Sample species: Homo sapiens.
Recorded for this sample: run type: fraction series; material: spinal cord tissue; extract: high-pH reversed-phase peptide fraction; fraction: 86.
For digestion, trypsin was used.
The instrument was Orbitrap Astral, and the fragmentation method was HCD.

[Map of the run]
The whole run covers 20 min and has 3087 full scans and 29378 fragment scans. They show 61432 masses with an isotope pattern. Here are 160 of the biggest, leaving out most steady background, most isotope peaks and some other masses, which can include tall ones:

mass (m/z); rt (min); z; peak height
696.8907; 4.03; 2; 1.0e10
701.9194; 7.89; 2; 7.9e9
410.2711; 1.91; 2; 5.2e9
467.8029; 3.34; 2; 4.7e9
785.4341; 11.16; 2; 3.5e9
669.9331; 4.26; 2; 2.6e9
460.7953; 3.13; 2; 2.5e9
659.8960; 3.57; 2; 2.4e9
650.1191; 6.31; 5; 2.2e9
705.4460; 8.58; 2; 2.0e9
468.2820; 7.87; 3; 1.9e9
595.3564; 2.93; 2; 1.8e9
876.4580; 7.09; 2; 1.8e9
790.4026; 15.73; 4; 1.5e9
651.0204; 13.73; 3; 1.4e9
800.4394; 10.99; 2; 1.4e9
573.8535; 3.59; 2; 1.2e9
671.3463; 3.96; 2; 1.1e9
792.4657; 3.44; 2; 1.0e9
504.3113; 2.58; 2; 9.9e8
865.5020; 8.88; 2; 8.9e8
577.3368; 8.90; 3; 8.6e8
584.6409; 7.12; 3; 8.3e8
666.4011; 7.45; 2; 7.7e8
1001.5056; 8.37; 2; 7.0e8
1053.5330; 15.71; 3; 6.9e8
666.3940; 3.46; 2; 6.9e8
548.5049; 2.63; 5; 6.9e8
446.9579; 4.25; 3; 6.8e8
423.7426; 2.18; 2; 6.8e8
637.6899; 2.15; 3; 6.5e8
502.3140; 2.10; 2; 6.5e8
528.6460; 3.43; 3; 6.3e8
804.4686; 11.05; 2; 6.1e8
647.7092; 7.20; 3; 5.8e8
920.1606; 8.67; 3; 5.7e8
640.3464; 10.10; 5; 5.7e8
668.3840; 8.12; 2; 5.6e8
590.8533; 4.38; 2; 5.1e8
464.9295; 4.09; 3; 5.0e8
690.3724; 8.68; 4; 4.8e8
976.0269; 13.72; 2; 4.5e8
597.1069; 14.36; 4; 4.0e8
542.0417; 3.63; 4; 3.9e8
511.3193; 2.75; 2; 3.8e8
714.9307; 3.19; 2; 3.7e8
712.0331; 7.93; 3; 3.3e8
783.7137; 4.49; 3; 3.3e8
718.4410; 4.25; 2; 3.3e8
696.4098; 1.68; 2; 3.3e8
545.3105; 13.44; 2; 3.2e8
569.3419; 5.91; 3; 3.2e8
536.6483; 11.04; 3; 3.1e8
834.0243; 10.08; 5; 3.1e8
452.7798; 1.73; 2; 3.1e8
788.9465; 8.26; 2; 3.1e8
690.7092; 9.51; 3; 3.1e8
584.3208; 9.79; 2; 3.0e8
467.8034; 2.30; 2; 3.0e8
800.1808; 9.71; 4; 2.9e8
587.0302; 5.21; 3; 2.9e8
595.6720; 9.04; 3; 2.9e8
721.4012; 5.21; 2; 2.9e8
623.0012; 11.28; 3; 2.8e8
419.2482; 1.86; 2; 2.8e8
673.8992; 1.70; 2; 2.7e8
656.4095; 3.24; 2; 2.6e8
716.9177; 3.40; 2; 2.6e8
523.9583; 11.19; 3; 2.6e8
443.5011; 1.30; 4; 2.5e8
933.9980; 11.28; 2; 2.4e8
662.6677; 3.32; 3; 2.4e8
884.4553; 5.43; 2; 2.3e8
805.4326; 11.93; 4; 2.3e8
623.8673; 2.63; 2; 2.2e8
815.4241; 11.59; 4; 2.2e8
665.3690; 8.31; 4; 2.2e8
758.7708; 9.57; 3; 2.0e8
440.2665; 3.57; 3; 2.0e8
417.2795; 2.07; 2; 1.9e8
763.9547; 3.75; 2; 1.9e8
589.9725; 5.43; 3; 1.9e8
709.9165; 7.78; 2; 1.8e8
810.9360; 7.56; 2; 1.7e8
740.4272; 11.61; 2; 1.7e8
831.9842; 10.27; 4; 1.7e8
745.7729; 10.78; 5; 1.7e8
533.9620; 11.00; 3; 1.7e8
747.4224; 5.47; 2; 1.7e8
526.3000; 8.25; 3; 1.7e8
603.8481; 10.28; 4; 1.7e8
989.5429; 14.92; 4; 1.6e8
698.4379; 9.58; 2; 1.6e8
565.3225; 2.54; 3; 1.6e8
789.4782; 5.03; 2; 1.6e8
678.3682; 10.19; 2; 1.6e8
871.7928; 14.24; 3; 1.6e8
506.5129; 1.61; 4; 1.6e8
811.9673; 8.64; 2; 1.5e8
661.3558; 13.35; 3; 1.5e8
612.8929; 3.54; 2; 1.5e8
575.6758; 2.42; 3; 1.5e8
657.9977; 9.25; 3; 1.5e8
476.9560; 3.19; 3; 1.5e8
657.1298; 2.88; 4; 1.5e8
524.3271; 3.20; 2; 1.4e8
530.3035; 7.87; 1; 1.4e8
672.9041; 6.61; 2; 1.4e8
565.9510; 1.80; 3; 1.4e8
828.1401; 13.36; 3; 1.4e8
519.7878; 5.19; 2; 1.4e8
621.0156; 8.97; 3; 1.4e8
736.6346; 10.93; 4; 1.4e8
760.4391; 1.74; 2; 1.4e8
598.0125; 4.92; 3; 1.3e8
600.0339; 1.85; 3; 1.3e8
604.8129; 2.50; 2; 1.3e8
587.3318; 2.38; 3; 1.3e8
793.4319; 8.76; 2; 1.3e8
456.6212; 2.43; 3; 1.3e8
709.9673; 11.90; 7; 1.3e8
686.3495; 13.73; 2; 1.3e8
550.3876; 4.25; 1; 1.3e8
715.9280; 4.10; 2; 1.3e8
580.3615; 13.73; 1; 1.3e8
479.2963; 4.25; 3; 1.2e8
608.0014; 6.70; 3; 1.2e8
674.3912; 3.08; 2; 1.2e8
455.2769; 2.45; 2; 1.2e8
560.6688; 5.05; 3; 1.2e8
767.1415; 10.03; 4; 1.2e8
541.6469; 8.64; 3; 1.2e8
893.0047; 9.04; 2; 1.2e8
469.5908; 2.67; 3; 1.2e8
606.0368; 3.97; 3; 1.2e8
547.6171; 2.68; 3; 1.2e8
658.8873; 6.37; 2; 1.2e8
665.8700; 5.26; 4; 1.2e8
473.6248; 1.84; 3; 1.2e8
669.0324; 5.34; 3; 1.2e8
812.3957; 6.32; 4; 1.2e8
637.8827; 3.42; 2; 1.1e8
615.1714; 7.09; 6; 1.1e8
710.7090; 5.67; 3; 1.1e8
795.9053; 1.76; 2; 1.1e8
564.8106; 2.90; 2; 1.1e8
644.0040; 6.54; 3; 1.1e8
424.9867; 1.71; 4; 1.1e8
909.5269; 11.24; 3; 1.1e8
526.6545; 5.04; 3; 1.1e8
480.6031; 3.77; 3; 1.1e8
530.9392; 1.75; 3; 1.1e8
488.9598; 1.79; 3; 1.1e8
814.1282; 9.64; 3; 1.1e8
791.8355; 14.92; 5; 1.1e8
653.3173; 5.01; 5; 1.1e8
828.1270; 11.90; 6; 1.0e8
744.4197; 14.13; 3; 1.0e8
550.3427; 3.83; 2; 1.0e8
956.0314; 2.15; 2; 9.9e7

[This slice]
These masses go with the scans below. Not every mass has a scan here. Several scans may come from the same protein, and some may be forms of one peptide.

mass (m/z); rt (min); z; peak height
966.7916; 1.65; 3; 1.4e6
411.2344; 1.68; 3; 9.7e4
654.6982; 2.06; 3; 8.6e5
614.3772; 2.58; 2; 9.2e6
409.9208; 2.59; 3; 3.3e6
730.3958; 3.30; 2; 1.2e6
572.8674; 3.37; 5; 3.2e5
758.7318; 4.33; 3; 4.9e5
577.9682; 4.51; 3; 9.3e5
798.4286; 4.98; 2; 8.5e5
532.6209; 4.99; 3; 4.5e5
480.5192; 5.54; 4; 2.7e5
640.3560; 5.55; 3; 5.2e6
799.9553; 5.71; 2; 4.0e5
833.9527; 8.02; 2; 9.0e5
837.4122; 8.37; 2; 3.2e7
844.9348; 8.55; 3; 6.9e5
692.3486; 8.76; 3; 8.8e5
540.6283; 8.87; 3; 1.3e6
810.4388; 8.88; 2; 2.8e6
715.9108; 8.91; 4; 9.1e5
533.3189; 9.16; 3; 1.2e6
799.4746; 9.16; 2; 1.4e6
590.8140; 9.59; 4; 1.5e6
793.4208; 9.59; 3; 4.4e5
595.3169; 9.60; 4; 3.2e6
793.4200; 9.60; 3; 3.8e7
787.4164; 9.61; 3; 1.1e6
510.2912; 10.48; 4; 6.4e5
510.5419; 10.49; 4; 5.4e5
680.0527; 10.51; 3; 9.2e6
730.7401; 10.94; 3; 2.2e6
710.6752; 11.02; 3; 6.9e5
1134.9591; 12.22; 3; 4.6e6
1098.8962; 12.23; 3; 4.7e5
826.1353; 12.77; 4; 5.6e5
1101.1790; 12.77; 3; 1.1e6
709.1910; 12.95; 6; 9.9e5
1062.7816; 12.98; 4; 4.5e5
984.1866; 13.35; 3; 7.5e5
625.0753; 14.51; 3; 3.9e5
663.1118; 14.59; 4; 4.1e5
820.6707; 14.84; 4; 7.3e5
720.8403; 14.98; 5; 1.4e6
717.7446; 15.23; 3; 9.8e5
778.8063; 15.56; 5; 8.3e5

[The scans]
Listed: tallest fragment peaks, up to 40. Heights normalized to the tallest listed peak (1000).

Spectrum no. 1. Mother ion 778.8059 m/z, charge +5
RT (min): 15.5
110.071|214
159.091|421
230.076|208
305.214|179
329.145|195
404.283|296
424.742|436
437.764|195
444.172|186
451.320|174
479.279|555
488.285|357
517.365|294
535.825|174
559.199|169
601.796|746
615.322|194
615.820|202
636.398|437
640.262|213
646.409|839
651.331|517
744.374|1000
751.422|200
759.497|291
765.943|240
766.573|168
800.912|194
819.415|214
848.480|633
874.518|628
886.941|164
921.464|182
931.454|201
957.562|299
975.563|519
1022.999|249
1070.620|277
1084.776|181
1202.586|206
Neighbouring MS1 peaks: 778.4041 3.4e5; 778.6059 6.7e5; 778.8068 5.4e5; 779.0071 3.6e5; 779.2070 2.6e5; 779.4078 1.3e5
Peaks accounted for:
110.071	Imm-H
159.091	Imm-W
230.076	DN internal
305.214	cleaved tag
329.145	VDN internal
404.283	b1
424.742	y5++
444.172	PSSGD internal
451.320	y1
517.365	b2
601.796	y8++
636.398	y3
646.409	b3
651.331	y9++
744.374	y10++
751.422	y4
759.497	b4
800.912	y11++
848.480	y5
874.518	b5
886.941	y13++
957.562	b6-H2O
975.563	b6
1202.586	y8
Proposed peptide: [TMTpro]-VLELDTLVDNLSIDPSSGDIWVGC[Carbamidomethyl]HPN[Deamidated]GQK[TMTpro] isolated at M+2 (0.90)

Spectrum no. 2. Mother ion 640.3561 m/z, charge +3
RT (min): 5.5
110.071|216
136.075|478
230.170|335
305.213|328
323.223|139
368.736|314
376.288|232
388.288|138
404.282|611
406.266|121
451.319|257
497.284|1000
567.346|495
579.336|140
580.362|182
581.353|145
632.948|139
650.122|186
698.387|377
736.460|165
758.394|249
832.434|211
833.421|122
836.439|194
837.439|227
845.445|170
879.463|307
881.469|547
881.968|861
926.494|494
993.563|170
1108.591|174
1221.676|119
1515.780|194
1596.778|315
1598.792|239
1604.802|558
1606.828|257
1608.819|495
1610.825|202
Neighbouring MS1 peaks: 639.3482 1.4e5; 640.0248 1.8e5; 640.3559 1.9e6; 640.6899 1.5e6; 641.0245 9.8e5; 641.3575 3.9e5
Peaks accounted for:
136.075	Imm-Y
305.213	cleaved tag
368.736	y3++
376.288	a1
404.282	b1
451.319	y1
497.284	y6++
567.346	b2
580.362	y2
698.387	b3
736.460	y3
758.394	y10++
926.494	b5
993.563	y6
1108.591	y7
1221.676	y8
1515.780	y10
Proposed peptide: [TMTpro]-VYMIDAADREK[TMTpro] (0.99)

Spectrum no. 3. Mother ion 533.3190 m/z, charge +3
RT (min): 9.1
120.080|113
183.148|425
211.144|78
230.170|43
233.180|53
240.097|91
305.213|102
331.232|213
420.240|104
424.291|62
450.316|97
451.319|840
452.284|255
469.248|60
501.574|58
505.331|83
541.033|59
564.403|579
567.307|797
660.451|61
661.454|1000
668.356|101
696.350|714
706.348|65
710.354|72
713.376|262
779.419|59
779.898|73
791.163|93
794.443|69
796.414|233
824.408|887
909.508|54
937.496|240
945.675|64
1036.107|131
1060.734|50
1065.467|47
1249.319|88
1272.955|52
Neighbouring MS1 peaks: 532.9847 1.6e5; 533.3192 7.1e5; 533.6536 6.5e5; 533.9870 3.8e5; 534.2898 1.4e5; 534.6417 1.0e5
Peaks accounted for:
120.080	Imm-F
183.148	LP-CO internal
211.144	LP internal
305.213	cleaved tag
331.232	y3++
424.291	a1
451.319	y1
452.284	b1
564.403	y2
567.307	b2
661.454	y3
668.356	a3
696.350	b3
796.414	a4
824.408	b4
937.496	b5
Proposed peptide: [TMTpro]-FDEQLPIK[TMTpro] (0.99)

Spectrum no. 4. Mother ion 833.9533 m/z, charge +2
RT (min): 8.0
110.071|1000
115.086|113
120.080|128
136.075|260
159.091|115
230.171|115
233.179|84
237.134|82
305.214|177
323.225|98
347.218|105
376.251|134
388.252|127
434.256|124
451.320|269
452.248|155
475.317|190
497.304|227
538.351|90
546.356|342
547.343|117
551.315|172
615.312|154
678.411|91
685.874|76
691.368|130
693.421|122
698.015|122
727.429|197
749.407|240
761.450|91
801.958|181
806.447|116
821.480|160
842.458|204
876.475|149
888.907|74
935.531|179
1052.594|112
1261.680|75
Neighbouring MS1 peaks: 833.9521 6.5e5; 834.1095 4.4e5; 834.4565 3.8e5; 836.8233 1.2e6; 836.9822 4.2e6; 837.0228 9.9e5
Peaks accounted for:
120.080	Imm-F
136.075	Imm-Y
305.214	cleaved tag
451.320	y1
452.248	b1
551.315	b2-CH4SO
615.312	b2
727.429	y3
761.450	b4-CH4SO
801.958	precursor-CH4SO++
842.458	y4
876.475	b5-CH4SO
1052.594	y6
Proposed peptide: [TMTpro]-M[Oxidation]YPIDFEK[TMTpro] (0.99)

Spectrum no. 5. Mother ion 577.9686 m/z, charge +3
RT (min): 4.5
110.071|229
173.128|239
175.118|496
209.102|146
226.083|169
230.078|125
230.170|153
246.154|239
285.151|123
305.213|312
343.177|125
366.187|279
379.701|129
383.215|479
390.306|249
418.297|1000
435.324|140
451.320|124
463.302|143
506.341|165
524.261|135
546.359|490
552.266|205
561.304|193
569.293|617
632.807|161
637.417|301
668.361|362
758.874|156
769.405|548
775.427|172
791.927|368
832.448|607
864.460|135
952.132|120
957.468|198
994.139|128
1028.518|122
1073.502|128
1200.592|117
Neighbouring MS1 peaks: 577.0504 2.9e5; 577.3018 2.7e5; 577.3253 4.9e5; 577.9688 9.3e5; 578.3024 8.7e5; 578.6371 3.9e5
Peaks accounted for:
110.071	Imm-H
175.118	y1
209.102	HA internal
230.078	ND internal
246.154	y2
285.151	y4++
305.213	cleaved tag
366.187	y3-NH3
383.215	y3
390.306	a1
418.297	b1
524.261	TVWH internal
546.359	b2
552.266	y4-NH3
569.293	y4
668.361	y5
769.405	y6
775.427	b4
832.448	b5
957.468	y8
Proposed peptide: [TMTpro]-LQNDGMTVWHAR (0.99)

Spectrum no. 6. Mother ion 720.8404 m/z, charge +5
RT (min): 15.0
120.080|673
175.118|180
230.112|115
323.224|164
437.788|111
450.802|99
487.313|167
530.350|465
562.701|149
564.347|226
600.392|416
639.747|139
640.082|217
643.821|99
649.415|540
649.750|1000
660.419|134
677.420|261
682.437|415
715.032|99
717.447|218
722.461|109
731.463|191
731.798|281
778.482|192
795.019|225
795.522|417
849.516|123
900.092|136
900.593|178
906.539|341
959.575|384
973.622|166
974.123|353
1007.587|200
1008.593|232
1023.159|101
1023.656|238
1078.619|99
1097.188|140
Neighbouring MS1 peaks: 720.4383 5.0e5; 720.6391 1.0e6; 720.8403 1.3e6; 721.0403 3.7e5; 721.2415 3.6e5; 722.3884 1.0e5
Peaks accounted for: none made
Proposed peptide: no confident match

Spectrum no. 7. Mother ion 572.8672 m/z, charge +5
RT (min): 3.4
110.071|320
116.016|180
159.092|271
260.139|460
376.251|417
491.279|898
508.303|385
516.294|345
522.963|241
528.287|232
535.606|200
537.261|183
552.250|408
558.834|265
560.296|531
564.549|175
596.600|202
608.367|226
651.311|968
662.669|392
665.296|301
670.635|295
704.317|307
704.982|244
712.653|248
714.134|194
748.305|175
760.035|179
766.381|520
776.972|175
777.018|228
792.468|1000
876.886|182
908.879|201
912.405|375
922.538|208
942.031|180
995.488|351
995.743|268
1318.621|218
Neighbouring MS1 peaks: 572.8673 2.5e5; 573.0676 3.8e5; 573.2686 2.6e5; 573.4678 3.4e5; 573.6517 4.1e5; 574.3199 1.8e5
Peaks accounted for:
110.071	Imm-H
159.092	Imm-W
376.251	b1
491.279	b2
516.294	y4
651.311	b3
670.635	y15+++
704.317	y16+++
766.381	y6
876.886	y13++
912.405	y14++
995.488	y8
1318.621	y10
Proposed peptide: [TMTpro]-ADC[Carbamidomethyl]VTWAC[Carbamidomethyl]HHWHTQYSNNIR (0.99)

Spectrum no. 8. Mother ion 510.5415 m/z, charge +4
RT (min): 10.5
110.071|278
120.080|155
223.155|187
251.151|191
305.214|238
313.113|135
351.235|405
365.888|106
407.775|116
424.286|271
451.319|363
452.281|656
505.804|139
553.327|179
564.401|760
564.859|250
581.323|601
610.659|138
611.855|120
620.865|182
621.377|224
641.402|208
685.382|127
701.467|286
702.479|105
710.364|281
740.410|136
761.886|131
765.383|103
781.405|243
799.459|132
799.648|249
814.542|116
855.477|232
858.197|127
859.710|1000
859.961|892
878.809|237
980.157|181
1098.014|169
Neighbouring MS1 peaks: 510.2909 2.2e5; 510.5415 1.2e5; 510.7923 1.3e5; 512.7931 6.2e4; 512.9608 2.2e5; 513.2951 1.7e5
Peaks accounted for:
110.071	Imm-H
120.080	Imm-F
223.155	LH-CO internal
251.151	LH internal
305.214	cleaved tag
351.235	y3++
407.775	y4++
424.286	a1
451.319	y1
452.281	b1
553.327	a2
564.401	y2
564.859	y7++
581.323	b2
620.865	y8-NH3++
701.467	y3
710.364	b3
781.405	b4
814.542	y4
Proposed peptide: [TMTpro]-FEEAENSLLHLK[TMTpro] isolated at M+1 (0.99)

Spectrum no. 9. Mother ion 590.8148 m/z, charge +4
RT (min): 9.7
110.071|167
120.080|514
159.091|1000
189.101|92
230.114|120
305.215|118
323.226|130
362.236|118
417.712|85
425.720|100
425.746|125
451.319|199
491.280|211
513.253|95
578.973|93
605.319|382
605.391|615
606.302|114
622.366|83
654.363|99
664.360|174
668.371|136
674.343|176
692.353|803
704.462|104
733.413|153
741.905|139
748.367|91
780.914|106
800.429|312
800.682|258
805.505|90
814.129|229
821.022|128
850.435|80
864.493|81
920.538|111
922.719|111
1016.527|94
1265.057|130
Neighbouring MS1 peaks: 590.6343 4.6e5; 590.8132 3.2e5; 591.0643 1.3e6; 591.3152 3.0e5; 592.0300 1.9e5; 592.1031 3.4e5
Peaks accounted for:
120.080	Imm-F
159.091	Imm-W
230.114	TQ internal
305.215	cleaved tag
362.236	b1
451.319	y1
491.280	b2
605.319	b3
605.391	y3
664.360	a4
668.371	y10++
674.343	b4-H2O
692.353	b4
704.462	y4
741.905	y11++
805.505	y5
920.538	y6
Proposed peptide: [TMTpro]-GENSWFSTQVDTVAT[Dehydrated]K[TMTpro] (0.90)

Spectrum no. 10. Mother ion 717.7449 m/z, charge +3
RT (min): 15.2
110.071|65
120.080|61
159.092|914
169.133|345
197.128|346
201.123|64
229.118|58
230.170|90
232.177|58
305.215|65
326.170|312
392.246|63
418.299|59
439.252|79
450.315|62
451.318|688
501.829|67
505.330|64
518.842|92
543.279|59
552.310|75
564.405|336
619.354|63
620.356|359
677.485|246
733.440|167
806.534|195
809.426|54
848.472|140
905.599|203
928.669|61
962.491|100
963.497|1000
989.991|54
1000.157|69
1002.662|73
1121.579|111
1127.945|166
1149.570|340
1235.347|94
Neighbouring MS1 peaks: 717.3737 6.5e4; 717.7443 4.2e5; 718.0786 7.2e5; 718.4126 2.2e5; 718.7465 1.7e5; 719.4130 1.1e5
Peaks accounted for:
159.092	Imm-W
169.133	PV-CO internal
197.128	PV internal
201.123	LD-CO internal
229.118	LD internal
305.215	cleaved tag
326.170	PVE internal
392.246	b1
439.252	PVEL internal
451.318	y1
501.829	y6++
505.330	b2
564.405	y2
620.356	b3
677.485	y3
733.440	b4
806.534	y4
848.472	b5
905.599	y5
963.497	b6
1002.662	y6
1121.579	a7
1149.570	b7
Proposed peptide: [TMTpro]-SLDLDDWPVELIK[TMTpro] (0.99)

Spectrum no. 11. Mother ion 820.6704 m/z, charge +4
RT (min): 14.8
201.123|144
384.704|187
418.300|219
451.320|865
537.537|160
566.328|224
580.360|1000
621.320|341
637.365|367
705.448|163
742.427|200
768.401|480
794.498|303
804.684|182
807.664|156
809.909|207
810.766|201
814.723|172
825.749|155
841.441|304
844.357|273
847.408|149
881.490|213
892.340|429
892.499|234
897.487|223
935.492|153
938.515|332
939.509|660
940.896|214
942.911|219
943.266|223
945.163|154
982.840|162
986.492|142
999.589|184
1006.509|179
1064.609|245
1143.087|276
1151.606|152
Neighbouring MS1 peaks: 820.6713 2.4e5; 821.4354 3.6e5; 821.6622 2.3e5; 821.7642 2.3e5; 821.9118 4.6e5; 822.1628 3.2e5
Peaks accounted for:
451.320	y1
566.328	b2
580.360	y2
637.365	b3
768.401	b4
794.498	y4
881.490	b5
892.499	y5-NH3
938.515	b6
Proposed peptide: [TMTpro]-NFAMIGLGC[Carbamidomethyl]GEGGEIIVTDMDTIEK[TMTpro] isolated at M+1 (0.90)

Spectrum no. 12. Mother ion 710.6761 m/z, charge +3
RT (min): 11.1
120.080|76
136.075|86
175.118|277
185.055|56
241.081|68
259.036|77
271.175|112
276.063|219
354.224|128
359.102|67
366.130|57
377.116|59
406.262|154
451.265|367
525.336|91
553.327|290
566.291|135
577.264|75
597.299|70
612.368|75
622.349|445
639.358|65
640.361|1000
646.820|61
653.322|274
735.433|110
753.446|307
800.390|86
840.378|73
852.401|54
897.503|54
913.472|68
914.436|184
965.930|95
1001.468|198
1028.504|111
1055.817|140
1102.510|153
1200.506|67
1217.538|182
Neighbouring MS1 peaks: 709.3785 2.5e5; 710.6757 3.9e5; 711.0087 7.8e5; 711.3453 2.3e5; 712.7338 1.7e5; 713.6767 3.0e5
Peaks accounted for:
120.080	Imm-F
136.075	Imm-Y
175.118	y1
271.175	y2-NH3
276.063	C[Carbamidomethyl]D internal
366.130	SDY internal
406.262	b1
451.265	y3
525.336	a2
553.327	b2
566.291	y4
612.368	a3
622.349	b3-H2O
640.361	b3
653.322	y5
735.433	b4-H2O
753.446	b4
800.390	y6
913.472	b5
914.436	y7
1001.468	y8
1028.504	b6
1102.510	y9
1200.506	y10-NH3
1217.538	y10
Proposed peptide: [TMTpro]-TFSIC[Carbamidomethyl]DTSNFSDYIR (0.99)

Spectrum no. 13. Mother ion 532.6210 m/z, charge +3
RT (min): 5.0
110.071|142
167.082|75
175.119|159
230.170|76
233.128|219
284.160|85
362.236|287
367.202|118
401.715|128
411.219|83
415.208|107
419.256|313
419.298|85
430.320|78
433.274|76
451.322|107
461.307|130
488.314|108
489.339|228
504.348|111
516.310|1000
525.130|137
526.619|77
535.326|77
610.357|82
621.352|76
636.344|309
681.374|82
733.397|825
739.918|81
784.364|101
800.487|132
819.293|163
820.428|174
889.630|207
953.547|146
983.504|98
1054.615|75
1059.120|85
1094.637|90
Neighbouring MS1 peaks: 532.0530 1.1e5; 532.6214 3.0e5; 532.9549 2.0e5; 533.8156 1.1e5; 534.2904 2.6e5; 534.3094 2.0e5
Peaks accounted for:
175.119	y1
284.160	PSV internal
362.236	b1
367.202	y6++
401.715	y7-H2O++
488.314	a3
516.310	b3
526.619	precursor-H2O+++
636.344	y5
733.397	y6
820.428	y7
983.504	y8
Proposed peptide: [TMTpro]-GPGPYSPSVQFR (0.99)

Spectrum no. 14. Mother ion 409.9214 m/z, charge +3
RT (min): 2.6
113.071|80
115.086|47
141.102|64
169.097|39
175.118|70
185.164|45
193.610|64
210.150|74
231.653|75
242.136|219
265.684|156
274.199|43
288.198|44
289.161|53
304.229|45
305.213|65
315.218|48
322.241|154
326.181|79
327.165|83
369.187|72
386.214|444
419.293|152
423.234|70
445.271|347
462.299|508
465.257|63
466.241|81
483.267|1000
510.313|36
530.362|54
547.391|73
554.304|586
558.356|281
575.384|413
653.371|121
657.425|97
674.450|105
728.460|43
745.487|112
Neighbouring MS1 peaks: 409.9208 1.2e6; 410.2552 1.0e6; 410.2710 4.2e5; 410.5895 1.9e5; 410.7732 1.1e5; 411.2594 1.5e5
Peaks accounted for:
141.102	AP-CO internal
169.097	AP internal
175.118	y1
193.610	y4++
231.653	b1++
242.136	y5++
288.198	b2++
289.161	y3
305.213	cleaved tag
369.187	y4-NH3
386.214	y4
462.299	b1
466.241	y5-NH3
483.267	y5
547.391	a2
554.304	y6
558.356	b2-NH3
575.384	b2
653.371	y7
657.425	b3-NH3
674.450	b3
728.460	b4-NH3
745.487	b4
Proposed peptide: [TMTpro]-R[Deamidated]IVAPPGGR (0.90)

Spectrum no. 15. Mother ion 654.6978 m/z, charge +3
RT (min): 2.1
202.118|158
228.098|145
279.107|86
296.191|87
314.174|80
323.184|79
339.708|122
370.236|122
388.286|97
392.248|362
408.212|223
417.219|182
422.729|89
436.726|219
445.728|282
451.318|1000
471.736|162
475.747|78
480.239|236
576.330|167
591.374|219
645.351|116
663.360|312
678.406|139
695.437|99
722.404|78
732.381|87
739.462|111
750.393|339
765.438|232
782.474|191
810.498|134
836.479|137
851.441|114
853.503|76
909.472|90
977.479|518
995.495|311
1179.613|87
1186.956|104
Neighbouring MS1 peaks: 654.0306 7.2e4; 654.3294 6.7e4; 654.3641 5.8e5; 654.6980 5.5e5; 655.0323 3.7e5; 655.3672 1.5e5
Peaks accounted for:
392.248	b1
451.318	y1
576.330	b3
645.351	b4-H2O
663.360	b4
732.381	b5-H2O
750.393	b5
851.441	b6
977.479	b8-H2O
995.495	b8
1179.613	b10
Proposed peptide: [TMTpro]-SPSSSTGSIASSRK[TMTpro] isolated at M+2 (0.90)

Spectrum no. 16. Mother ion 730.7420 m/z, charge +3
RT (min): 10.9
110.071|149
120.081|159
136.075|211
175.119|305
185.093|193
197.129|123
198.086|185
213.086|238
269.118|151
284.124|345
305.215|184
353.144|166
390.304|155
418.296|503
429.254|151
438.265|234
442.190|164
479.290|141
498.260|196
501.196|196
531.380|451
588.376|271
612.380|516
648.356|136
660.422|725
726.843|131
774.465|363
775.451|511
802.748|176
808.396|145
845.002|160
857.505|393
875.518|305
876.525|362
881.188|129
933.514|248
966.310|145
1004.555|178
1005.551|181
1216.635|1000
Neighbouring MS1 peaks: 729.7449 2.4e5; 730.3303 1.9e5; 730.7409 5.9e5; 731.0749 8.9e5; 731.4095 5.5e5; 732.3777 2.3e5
Peaks accounted for:
136.075	Imm-Y
175.119	y1
185.093	PD-CO internal
197.129	VP internal
213.086	PD internal
284.124	PDA internal
305.215	cleaved tag
390.304	a1
418.296	b1
442.190	PDASA internal
531.380	b2
612.380	y5
660.422	b3
774.465	b4
775.451	y6
857.505	b5-H2O
875.518	b5
933.514	y8
1004.555	y9
1005.551	y9 M+1
1216.635	y11
Proposed peptide: [TMTpro]-ILENTVPDASAYPVLQR (0.99)

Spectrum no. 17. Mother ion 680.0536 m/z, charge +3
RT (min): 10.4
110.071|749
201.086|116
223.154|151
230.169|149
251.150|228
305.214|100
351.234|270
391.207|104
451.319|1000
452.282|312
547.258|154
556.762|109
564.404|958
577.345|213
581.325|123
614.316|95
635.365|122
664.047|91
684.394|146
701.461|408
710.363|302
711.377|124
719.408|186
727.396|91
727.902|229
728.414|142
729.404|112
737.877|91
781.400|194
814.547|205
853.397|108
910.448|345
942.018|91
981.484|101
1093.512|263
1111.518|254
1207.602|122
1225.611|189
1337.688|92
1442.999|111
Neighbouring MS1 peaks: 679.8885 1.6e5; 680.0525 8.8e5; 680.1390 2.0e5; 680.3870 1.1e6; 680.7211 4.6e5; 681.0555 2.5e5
Peaks accounted for:
110.071	Imm-H
201.086	EA internal
223.154	LH-CO internal
251.150	LH internal
305.214	cleaved tag
351.234	y3++
451.319	y1
452.282	b1
564.404	y2
581.325	b2
701.461	y3
710.363	b3
737.877	b10++
781.400	b4
814.547	y4
910.448	b5
1093.512	b7-H2O
1111.518	b7
1337.688	b9
Proposed peptide: [TMTpro]-FEEAENSLLHLK[TMTpro] (0.99)

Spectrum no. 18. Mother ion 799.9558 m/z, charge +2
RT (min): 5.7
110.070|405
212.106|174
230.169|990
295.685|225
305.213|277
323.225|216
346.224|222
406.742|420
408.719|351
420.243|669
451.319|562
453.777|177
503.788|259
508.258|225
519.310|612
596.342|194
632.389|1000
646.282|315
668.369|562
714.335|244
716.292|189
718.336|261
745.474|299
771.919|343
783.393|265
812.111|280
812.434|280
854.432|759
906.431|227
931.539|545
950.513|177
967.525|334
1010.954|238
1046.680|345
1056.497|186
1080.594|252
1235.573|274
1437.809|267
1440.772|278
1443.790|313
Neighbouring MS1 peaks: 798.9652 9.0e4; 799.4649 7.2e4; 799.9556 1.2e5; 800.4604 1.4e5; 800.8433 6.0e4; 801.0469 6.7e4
Peaks accounted for:
305.213	cleaved tag
420.243	b1
451.319	y1
519.310	b2
632.389	b3
668.369	y3
745.474	b4
783.393	y4
854.432	y5
931.539	b6
967.525	y6
1080.594	y7
Proposed peptide: [TMTpro]-DVIIADC[Carbamidomethyl]GK[TMTpro] (0.99)

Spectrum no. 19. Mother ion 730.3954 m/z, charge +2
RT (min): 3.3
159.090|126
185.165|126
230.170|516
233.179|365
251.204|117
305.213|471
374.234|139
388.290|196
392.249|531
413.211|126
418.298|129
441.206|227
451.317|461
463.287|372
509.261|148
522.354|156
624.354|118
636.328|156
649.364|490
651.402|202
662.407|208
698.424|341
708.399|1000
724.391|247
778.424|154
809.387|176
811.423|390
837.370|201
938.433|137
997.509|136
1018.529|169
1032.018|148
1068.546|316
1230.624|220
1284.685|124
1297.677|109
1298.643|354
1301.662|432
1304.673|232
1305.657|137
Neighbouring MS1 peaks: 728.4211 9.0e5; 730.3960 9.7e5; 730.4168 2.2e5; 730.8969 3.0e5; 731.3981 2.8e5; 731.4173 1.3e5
Peaks accounted for:
159.090	Imm-W
305.213	cleaved tag
392.249	b1
451.317	y1
463.287	b2
522.354	y2
649.364	b3
651.402	y3
809.387	b4
811.423	y4
938.433	b5
997.509	y5
1068.546	y6
Proposed peptide: [TMTpro]-SAWC[Carbamidomethyl]EAK[TMTpro] (0.99)

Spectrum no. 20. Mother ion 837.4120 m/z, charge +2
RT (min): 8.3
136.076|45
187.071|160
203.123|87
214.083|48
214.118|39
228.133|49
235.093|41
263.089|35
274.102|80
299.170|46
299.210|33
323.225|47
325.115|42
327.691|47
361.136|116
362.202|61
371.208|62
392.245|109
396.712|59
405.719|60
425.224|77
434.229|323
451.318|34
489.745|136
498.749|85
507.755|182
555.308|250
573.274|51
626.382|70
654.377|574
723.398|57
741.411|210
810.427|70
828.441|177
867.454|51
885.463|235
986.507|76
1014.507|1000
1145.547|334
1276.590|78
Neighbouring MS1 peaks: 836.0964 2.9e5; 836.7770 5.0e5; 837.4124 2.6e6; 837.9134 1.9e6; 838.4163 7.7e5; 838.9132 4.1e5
Peaks accounted for: none made
Proposed peptide: no reliable match

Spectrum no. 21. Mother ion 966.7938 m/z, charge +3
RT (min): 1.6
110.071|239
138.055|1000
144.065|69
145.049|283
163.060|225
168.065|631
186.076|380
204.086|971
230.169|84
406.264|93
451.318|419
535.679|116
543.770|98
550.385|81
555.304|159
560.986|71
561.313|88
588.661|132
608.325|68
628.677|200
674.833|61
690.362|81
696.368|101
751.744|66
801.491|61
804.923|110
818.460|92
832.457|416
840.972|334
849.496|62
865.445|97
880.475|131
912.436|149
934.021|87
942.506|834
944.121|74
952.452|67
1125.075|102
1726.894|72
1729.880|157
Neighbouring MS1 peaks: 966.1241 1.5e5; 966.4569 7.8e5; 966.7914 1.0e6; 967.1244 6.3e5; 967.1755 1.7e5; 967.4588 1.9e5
Peaks accounted for:
110.071	Imm-H
138.055	oxonium HexNAc fragment
144.065	oxonium HexNAc fragment
168.065	oxonium HexNAc-2H2O
186.076	oxonium HexNAc-H2O
204.086	oxonium HexNAc
406.264	b1
451.318	y1
550.385	y2
560.986	Y0+++
628.677	Y1+++
696.368	Y2+++
801.491	y5
840.972	Y0++
942.506	Y1++
1125.075	Y3++
Proposed peptide: [TMTpro]-TLN[Glycan:HexNAc2Hex5]C[Carbamidomethyl]SGGHVK[TMTpro] isolated at M+1 (0.90)

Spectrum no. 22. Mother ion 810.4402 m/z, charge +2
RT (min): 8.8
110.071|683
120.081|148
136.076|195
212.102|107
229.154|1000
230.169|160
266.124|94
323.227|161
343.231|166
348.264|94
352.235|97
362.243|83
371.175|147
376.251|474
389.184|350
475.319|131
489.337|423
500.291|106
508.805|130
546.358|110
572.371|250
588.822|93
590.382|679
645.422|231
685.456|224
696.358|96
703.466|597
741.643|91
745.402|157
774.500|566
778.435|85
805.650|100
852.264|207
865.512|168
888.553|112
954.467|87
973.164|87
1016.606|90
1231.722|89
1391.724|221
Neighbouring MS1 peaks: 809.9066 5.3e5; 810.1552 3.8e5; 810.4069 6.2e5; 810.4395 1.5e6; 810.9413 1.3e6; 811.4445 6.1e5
Peaks accounted for:
229.154	y2
371.175	y3-H2O
376.251	b1
389.184	y3
489.337	b2
572.371	b3-H2O
590.382	b3
685.456	b4-H2O
703.466	b4
774.500	b5
888.553	b6
1016.606	b7
1391.724	b10
Proposed peptide: [TMTpro]-AITIANQTNC[Carbamidomethyl]PL (0.99)

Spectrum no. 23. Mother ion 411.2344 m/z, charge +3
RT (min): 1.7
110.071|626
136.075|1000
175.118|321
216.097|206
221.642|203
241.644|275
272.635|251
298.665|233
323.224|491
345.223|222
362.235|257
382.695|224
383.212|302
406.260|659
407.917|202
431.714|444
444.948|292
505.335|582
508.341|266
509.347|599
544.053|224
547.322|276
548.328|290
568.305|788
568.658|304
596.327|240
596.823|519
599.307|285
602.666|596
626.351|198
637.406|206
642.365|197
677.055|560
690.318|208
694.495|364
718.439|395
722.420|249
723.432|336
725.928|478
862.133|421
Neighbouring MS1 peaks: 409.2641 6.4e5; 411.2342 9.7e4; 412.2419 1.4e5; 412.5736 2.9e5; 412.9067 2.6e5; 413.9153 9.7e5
Peaks accounted for:
110.071	Imm-H
175.118	y1
241.644	y4++
298.665	y5++
345.223	y3
406.260	b1
596.327	y5
Proposed peptide: [TMTpro]-TVMNHGLR (0.99)

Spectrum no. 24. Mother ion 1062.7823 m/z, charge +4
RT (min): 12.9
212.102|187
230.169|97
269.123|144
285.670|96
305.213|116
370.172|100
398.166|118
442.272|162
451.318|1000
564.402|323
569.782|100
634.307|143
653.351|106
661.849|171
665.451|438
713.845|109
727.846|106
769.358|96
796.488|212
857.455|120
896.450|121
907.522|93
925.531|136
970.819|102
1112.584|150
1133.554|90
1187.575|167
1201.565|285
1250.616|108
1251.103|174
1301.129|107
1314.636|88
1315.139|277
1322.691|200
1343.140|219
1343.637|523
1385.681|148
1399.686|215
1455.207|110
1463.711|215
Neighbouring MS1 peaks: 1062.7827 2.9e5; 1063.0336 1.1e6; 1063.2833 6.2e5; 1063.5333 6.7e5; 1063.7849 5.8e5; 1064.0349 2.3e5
Peaks accounted for:
212.102	PN internal
269.123	PNG internal
285.670	b2++
305.213	cleaved tag
398.166	PNGE internal
442.272	b1
451.318	y1
564.402	y2
569.782	b6++
634.307	b7++
661.849	y9++
665.451	y3
769.358	b9-NH3++
796.488	y4
896.450	b4
907.522	y5-H2O
925.531	y5
1314.636	b17++
1322.691	y9
1343.140	b18++
1343.637	b18++ M+1
1399.686	b19++
1455.207	b20-NH3++
1463.711	b20++
Proposed peptide: [TMTpro]-HQYYNQEWTLWDRFEVQGLQPNGEEMTLK[TMTpro] (0.99)

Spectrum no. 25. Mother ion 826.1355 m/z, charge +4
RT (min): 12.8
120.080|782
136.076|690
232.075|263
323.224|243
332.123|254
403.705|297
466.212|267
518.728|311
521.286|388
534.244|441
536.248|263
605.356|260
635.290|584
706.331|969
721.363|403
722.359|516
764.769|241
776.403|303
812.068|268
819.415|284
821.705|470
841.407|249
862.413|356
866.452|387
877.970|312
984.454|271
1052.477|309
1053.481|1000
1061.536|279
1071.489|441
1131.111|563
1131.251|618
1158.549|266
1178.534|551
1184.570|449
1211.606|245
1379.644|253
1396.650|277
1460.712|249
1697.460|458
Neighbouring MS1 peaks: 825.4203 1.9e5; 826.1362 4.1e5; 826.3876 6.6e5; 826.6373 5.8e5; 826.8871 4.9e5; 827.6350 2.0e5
Peaks accounted for:
120.080	Imm-F
136.076	Imm-Y
232.075	AC[Carbamidomethyl] internal
521.286	b2
534.244	y5
635.290	y6
706.331	y7
722.359	b4
819.415	y8
984.454	b6
1053.481	b7-H2O
1071.489	b7
1178.534	y11
1184.570	b8
1396.650	y13
1460.712	b10
Proposed peptide: [TMTpro]-ESSNFDSIYIC[Carbamidomethyl]PSTFAC[Carbamidomethyl]AQLATGAAC[Carbamidomethyl]R (0.99)

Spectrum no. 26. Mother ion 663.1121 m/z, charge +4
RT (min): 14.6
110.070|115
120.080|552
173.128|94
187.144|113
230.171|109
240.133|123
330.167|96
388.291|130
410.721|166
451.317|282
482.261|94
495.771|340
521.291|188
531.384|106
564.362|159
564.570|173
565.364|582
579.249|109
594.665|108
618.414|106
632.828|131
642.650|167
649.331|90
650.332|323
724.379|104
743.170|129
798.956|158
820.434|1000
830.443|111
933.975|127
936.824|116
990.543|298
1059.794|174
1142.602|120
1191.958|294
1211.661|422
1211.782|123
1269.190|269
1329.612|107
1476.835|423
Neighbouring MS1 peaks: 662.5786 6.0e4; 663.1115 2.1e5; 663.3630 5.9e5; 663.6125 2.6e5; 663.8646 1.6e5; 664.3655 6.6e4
Peaks accounted for:
120.080	Imm-F
330.167	TID internal
451.317	y1
521.291	b2
565.364	y2
650.332	b3
820.434	b5
830.443	y12++
990.543	b7
1142.602	y7
Proposed peptide: [TMTpro]-TDEIGVAFGVTIDFDTVNK[TMTpro] (0.90)

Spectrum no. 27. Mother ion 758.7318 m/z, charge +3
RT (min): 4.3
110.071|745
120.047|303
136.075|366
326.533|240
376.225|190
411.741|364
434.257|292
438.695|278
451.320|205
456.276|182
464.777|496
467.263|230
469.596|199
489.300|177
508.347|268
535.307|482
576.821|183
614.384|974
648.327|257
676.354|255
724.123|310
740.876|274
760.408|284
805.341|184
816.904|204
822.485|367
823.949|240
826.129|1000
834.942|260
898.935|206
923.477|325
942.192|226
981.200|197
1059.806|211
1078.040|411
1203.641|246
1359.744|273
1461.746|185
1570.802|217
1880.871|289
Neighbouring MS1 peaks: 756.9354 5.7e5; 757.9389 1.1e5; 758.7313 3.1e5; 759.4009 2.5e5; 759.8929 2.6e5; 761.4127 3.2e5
Peaks accounted for:
110.071	Imm-H
136.075	Imm-Y
376.225	y3++
411.741	y4++
434.257	b1
451.320	y1
467.263	y5-NH3++
535.307	b2
614.384	y2
676.354	y9++
760.408	b5
822.485	y4
923.477	b6
Proposed peptide: [TMTpro]-ETPAGYAGLC[Carbamidomethyl]QAHYK[TMTpro] (0.99)

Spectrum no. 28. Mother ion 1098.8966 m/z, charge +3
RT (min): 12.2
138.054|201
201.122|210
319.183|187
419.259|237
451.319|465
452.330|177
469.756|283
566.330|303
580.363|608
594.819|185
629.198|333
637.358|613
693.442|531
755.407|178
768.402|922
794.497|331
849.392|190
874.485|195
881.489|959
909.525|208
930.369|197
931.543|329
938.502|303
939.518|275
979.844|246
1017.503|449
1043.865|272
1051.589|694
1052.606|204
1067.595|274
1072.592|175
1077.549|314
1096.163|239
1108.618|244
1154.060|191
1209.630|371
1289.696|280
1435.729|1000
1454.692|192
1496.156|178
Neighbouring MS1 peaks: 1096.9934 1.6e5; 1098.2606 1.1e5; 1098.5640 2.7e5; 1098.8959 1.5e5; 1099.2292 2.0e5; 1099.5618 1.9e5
Peaks accounted for:
201.122	VT internal
419.259	b1
451.319	y1
566.330	b2
580.363	y2
637.358	b3
693.442	y3
768.402	b4
794.497	y4
881.489	b5
909.525	y5
938.502	b6
1051.589	b7
1108.618	b8
1454.692	b11
Proposed peptide: [TMTpro]-NFAMIGLGC[Carbamidomethyl]GEGGEIIVTDM[Oxidation]DTIEK[TMTpro] (0.90)

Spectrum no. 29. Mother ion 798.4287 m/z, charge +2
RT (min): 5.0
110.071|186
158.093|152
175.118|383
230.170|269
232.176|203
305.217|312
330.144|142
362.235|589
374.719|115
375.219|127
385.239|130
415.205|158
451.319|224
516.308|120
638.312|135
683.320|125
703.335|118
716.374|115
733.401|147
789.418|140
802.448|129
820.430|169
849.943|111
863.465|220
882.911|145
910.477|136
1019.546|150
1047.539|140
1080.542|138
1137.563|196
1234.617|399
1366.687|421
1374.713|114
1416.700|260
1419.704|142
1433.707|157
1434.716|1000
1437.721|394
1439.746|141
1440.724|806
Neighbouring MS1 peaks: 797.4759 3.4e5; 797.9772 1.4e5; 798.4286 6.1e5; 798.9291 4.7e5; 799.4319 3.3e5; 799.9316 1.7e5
Same neutral mass as scan 13, at another charge and at about the same time. Shared peaks include scan 13's b1, b3, y1, y6 and y7.
Peaks accounted for:
158.093	y1-NH3
175.118	y1
362.235	b1
516.308	b3
716.374	y6-NH3
733.401	y6
789.418	precursor-H2O++
820.430	y7
863.465	b6
1019.546	a8
1047.539	b8
1080.542	y9
1137.563	y10
1234.617	y11
Proposed peptide: [TMTpro]-GPGPYSPSVQFR (0.99)

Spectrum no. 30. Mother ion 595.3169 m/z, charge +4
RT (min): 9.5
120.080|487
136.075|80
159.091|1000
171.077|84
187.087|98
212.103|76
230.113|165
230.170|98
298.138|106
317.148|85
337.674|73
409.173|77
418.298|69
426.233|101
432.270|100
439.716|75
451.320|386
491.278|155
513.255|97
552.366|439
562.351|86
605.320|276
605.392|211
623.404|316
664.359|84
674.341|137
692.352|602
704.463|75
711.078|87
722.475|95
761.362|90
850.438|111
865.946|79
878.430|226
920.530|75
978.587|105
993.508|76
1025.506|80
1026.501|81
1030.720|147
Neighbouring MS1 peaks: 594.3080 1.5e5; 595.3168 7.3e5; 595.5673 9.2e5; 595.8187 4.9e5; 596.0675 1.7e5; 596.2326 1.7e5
Compared with scan 9, the neutral mass is about 18.01 Da heavier. Recurring here: that scan's b2, b3, b4 and y1. Moved by the same mass: scan 9's y3 to 623.404, y4 to 722.475.
Peaks accounted for:
120.080	Imm-F
159.091	Imm-W
212.103	TQ-H2O internal
230.113	TQ internal
451.320	y1
491.278	b2
552.366	y2
605.320	b3
605.392	y3-H2O
623.404	y3
664.359	a4
674.341	b4-H2O
692.352	b4
704.463	y4-H2O
722.475	y4
850.438	a5
878.430	b5
920.530	y6-H2O
1025.506	b6
1026.501	b6 M+1
Proposed peptide: [TMTpro]-GENSWFSTQVDTVATK[TMTpro] (0.99)

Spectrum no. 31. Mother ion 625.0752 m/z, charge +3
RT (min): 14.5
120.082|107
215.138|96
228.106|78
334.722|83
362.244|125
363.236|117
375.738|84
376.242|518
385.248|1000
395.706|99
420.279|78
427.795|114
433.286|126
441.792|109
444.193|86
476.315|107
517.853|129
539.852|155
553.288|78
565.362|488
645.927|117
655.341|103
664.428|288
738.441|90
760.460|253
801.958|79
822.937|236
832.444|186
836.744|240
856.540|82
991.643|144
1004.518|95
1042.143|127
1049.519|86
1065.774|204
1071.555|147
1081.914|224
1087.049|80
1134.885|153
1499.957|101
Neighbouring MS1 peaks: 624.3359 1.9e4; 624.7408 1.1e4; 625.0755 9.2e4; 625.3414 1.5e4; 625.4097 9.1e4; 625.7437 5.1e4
Peaks accounted for:
215.138	TL internal
334.722	b3++
376.242	b4-H2O++
385.248	b4++
441.792	b5++
539.852	b7-H2O++
565.362	y2
645.927	b9-H2O++
664.428	y3
991.643	y6
Proposed peptide: [TMTpro]-ILHTLLTLVNK[TMTpro] (0.95)

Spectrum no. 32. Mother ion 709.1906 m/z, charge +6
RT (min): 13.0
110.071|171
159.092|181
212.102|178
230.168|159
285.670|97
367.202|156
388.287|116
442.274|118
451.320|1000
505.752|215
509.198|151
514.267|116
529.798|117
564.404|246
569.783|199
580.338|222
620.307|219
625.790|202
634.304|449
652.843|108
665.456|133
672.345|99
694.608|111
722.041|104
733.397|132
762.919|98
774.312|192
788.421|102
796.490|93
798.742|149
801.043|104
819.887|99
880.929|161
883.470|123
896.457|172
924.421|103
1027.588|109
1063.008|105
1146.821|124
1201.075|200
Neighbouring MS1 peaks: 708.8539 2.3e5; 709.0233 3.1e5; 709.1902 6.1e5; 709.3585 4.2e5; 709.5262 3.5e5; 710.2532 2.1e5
Peaks accounted for:
110.071	Imm-H
159.092	Imm-W
212.102	PN internal
285.670	b2++
367.202	b3++
442.274	b1
451.320	y1
505.752	b5++
564.404	y2
569.783	b6++
625.790	b7-NH3++
634.304	b7++
652.843	y9-H2O++
665.456	y3
733.397	b3
796.490	y4
801.043	b15+++
896.457	b4
1063.008	b13++
1201.075	b15++
Proposed peptide: [TMTpro]-HQYYNQEWTLWDRFEVQGLQPNGEEMTLK[TMTpro] isolated at M+2 (0.80) or [TMTpro]-HQYYNQEWTLWDRFEVQGLQPN[Deamidated]GEEMTLK[TMTpro] isolated at M+1 (0.10)

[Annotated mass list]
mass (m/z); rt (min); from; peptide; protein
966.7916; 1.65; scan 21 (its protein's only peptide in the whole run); [TMTpro]-TLN[Glycan:HexNAc2Hex5]C[Carbamidomethyl]SGGHVK[TMTpro] isolated at M+1; ADAM22 (rests on one peptide)
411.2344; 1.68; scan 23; [TMTpro]-TVMNHGLR; ITPR3
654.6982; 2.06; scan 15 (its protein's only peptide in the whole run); [TMTpro]-SPSSSTGSIASSRK[TMTpro] isolated at M+2; ADAM22 (rests on one peptide)
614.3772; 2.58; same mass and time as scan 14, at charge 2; [TMTpro]-R[Deamidated]IVAPPGGR; DPYSL2 (or a close relative)
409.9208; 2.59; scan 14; [TMTpro]-R[Deamidated]IVAPPGGR; DPYSL2 (or a close relative)
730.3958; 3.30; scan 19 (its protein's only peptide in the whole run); [TMTpro]-SAWC[Carbamidomethyl]EAK[TMTpro]; NBL1 (rests on one peptide)
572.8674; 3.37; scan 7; [TMTpro]-ADC[Carbamidomethyl]VTWAC[Carbamidomethyl]HHWHTQYSNNIR; UBA1
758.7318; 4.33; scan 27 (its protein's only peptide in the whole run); [TMTpro]-ETPAGYAGLC[Carbamidomethyl]QAHYK[TMTpro]; RNF31 (rests on one peptide)
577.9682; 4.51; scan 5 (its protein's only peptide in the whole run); [TMTpro]-LQNDGMTVWHAR; PLCD4 (rests on one peptide)
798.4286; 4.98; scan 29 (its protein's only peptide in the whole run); [TMTpro]-GPGPYSPSVQFR; PTPRD (rests on one peptide)
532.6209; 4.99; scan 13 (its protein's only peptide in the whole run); [TMTpro]-GPGPYSPSVQFR; PTPRD (rests on one peptide)
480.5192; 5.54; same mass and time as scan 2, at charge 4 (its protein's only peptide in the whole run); [TMTpro]-VYMIDAADREK[TMTpro]; ARL8B (rests on one peptide)
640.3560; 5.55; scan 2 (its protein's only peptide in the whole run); [TMTpro]-VYMIDAADREK[TMTpro]; ARL8B (rests on one peptide)
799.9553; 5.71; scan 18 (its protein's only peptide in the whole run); [TMTpro]-DVIIADC[Carbamidomethyl]GK[TMTpro]; PPIB (rests on one peptide)
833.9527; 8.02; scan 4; [TMTpro]-M[Oxidation]YPIDFEK[TMTpro]; UBA1
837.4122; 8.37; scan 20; unknown; -
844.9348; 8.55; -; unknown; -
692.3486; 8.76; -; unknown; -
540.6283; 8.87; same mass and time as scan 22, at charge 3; [TMTpro]-AITIANQTNC[Carbamidomethyl]PL; DPYSL2
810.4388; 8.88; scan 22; [TMTpro]-AITIANQTNC[Carbamidomethyl]PL; DPYSL2
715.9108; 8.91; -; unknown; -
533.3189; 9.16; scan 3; [TMTpro]-FDEQLPIK[TMTpro]; NF1
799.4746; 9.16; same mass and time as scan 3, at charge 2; [TMTpro]-FDEQLPIK[TMTpro]; NF1
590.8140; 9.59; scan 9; [TMTpro]-GENSWFSTQVDTVAT[Dehydrated]K[TMTpro]; SLC3A2
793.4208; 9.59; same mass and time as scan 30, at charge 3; [TMTpro]-GENSWFSTQVDTVATK[TMTpro]; SLC3A2
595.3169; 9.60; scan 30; [TMTpro]-GENSWFSTQVDTVATK[TMTpro]; SLC3A2
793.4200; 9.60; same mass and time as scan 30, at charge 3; [TMTpro]-GENSWFSTQVDTVATK[TMTpro]; SLC3A2
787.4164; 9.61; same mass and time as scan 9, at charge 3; [TMTpro]-GENSWFSTQVDTVAT[Dehydrated]K[TMTpro]; SLC3A2
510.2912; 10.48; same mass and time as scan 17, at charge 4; [TMTpro]-FEEAENSLLHLK[TMTpro]; PON2
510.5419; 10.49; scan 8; [TMTpro]-FEEAENSLLHLK[TMTpro] isolated at M+1; PON2
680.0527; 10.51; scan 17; [TMTpro]-FEEAENSLLHLK[TMTpro]; PON2
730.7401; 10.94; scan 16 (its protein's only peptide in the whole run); [TMTpro]-ILENTVPDASAYPVLQR; ARHGEF37 (rests on one peptide)
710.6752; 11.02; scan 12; [TMTpro]-TFSIC[Carbamidomethyl]DTSNFSDYIR; UBA1
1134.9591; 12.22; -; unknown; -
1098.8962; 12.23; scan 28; [TMTpro]-NFAMIGLGC[Carbamidomethyl]GEGGEIIVTDM[Oxidation]DTIEK[TMTpro]; UBA1
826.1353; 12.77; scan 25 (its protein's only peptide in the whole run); [TMTpro]-ESSNFDSIYIC[Carbamidomethyl]PSTFAC[Carbamidomethyl]AQLATGAAC[Carbamidomethyl]R; HDAC6 (rests on one peptide)
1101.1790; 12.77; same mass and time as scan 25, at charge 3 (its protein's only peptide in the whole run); [TMTpro]-ESSNFDSIYIC[Carbamidomethyl]PSTFAC[Carbamidomethyl]AQLATGAAC[Carbamidomethyl]R; HDAC6 (rests on one peptide)
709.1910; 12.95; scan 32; [TMTpro]-HQYYNQEWTLWDRFEVQGLQPNGEEMTLK[TMTpro] isolated at M+2 (uncertain); UBA1
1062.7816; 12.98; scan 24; [TMTpro]-HQYYNQEWTLWDRFEVQGLQPNGEEMTLK[TMTpro]; UBA1
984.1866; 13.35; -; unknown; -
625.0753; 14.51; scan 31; [TMTpro]-ILHTLLTLVNK[TMTpro]; NF1
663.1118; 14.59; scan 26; [TMTpro]-TDEIGVAFGVTIDFDTVNK[TMTpro]; GARS1
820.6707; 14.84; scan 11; [TMTpro]-NFAMIGLGC[Carbamidomethyl]GEGGEIIVTDMDTIEK[TMTpro] isolated at M+1; UBA1
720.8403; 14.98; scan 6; unknown; -
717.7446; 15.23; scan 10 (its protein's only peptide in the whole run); [TMTpro]-SLDLDDWPVELIK[TMTpro]; AGAP1 (rests on one peptide)
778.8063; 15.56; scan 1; [TMTpro]-VLELDTLVDNLSIDPSSGDIWVGC[Carbamidomethyl]HPN[Deamidated]GQK[TMTpro] isolated at M+2; PON2

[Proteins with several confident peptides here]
- Scans 1, 8 and 17: 2 peptides of Serum paraoxonase/arylesterase 2 (PON2, Q15165). These scans cover residues 145-156 and 260-289 of its 354 residues.
- Scans 3 and 31: 2 peptides of Neurofibromin (NF1, P21359). These scans cover residues 17-24 and 2412-2422 of its 2839 residues.
- Scans 4, 7, 11, 12, 24, 28 and 32: 5 peptides of Ubiquitin-like modifier-activating enzyme 1 (UBA1, P22314). These scans cover residues 274-288, 486-510, 704-723, 844-851 and 945-973 of its 1058 residues.
- Scans 14 and 22: 2 peptides of Dihydropyrimidinase-related protein 2 (DPYSL2, Q16555). These scans cover residues 239-250 and 557-565 of its 572 residues. 1 of the peptides could also come from a close relative.
- Scans 15 and 21: 2 peptides of Disintegrin and metalloproteinase domain-containing protein 22 (ADAM22, Q9P0K1). These scans cover residues 632-641 and 866-879 of its 906 residues.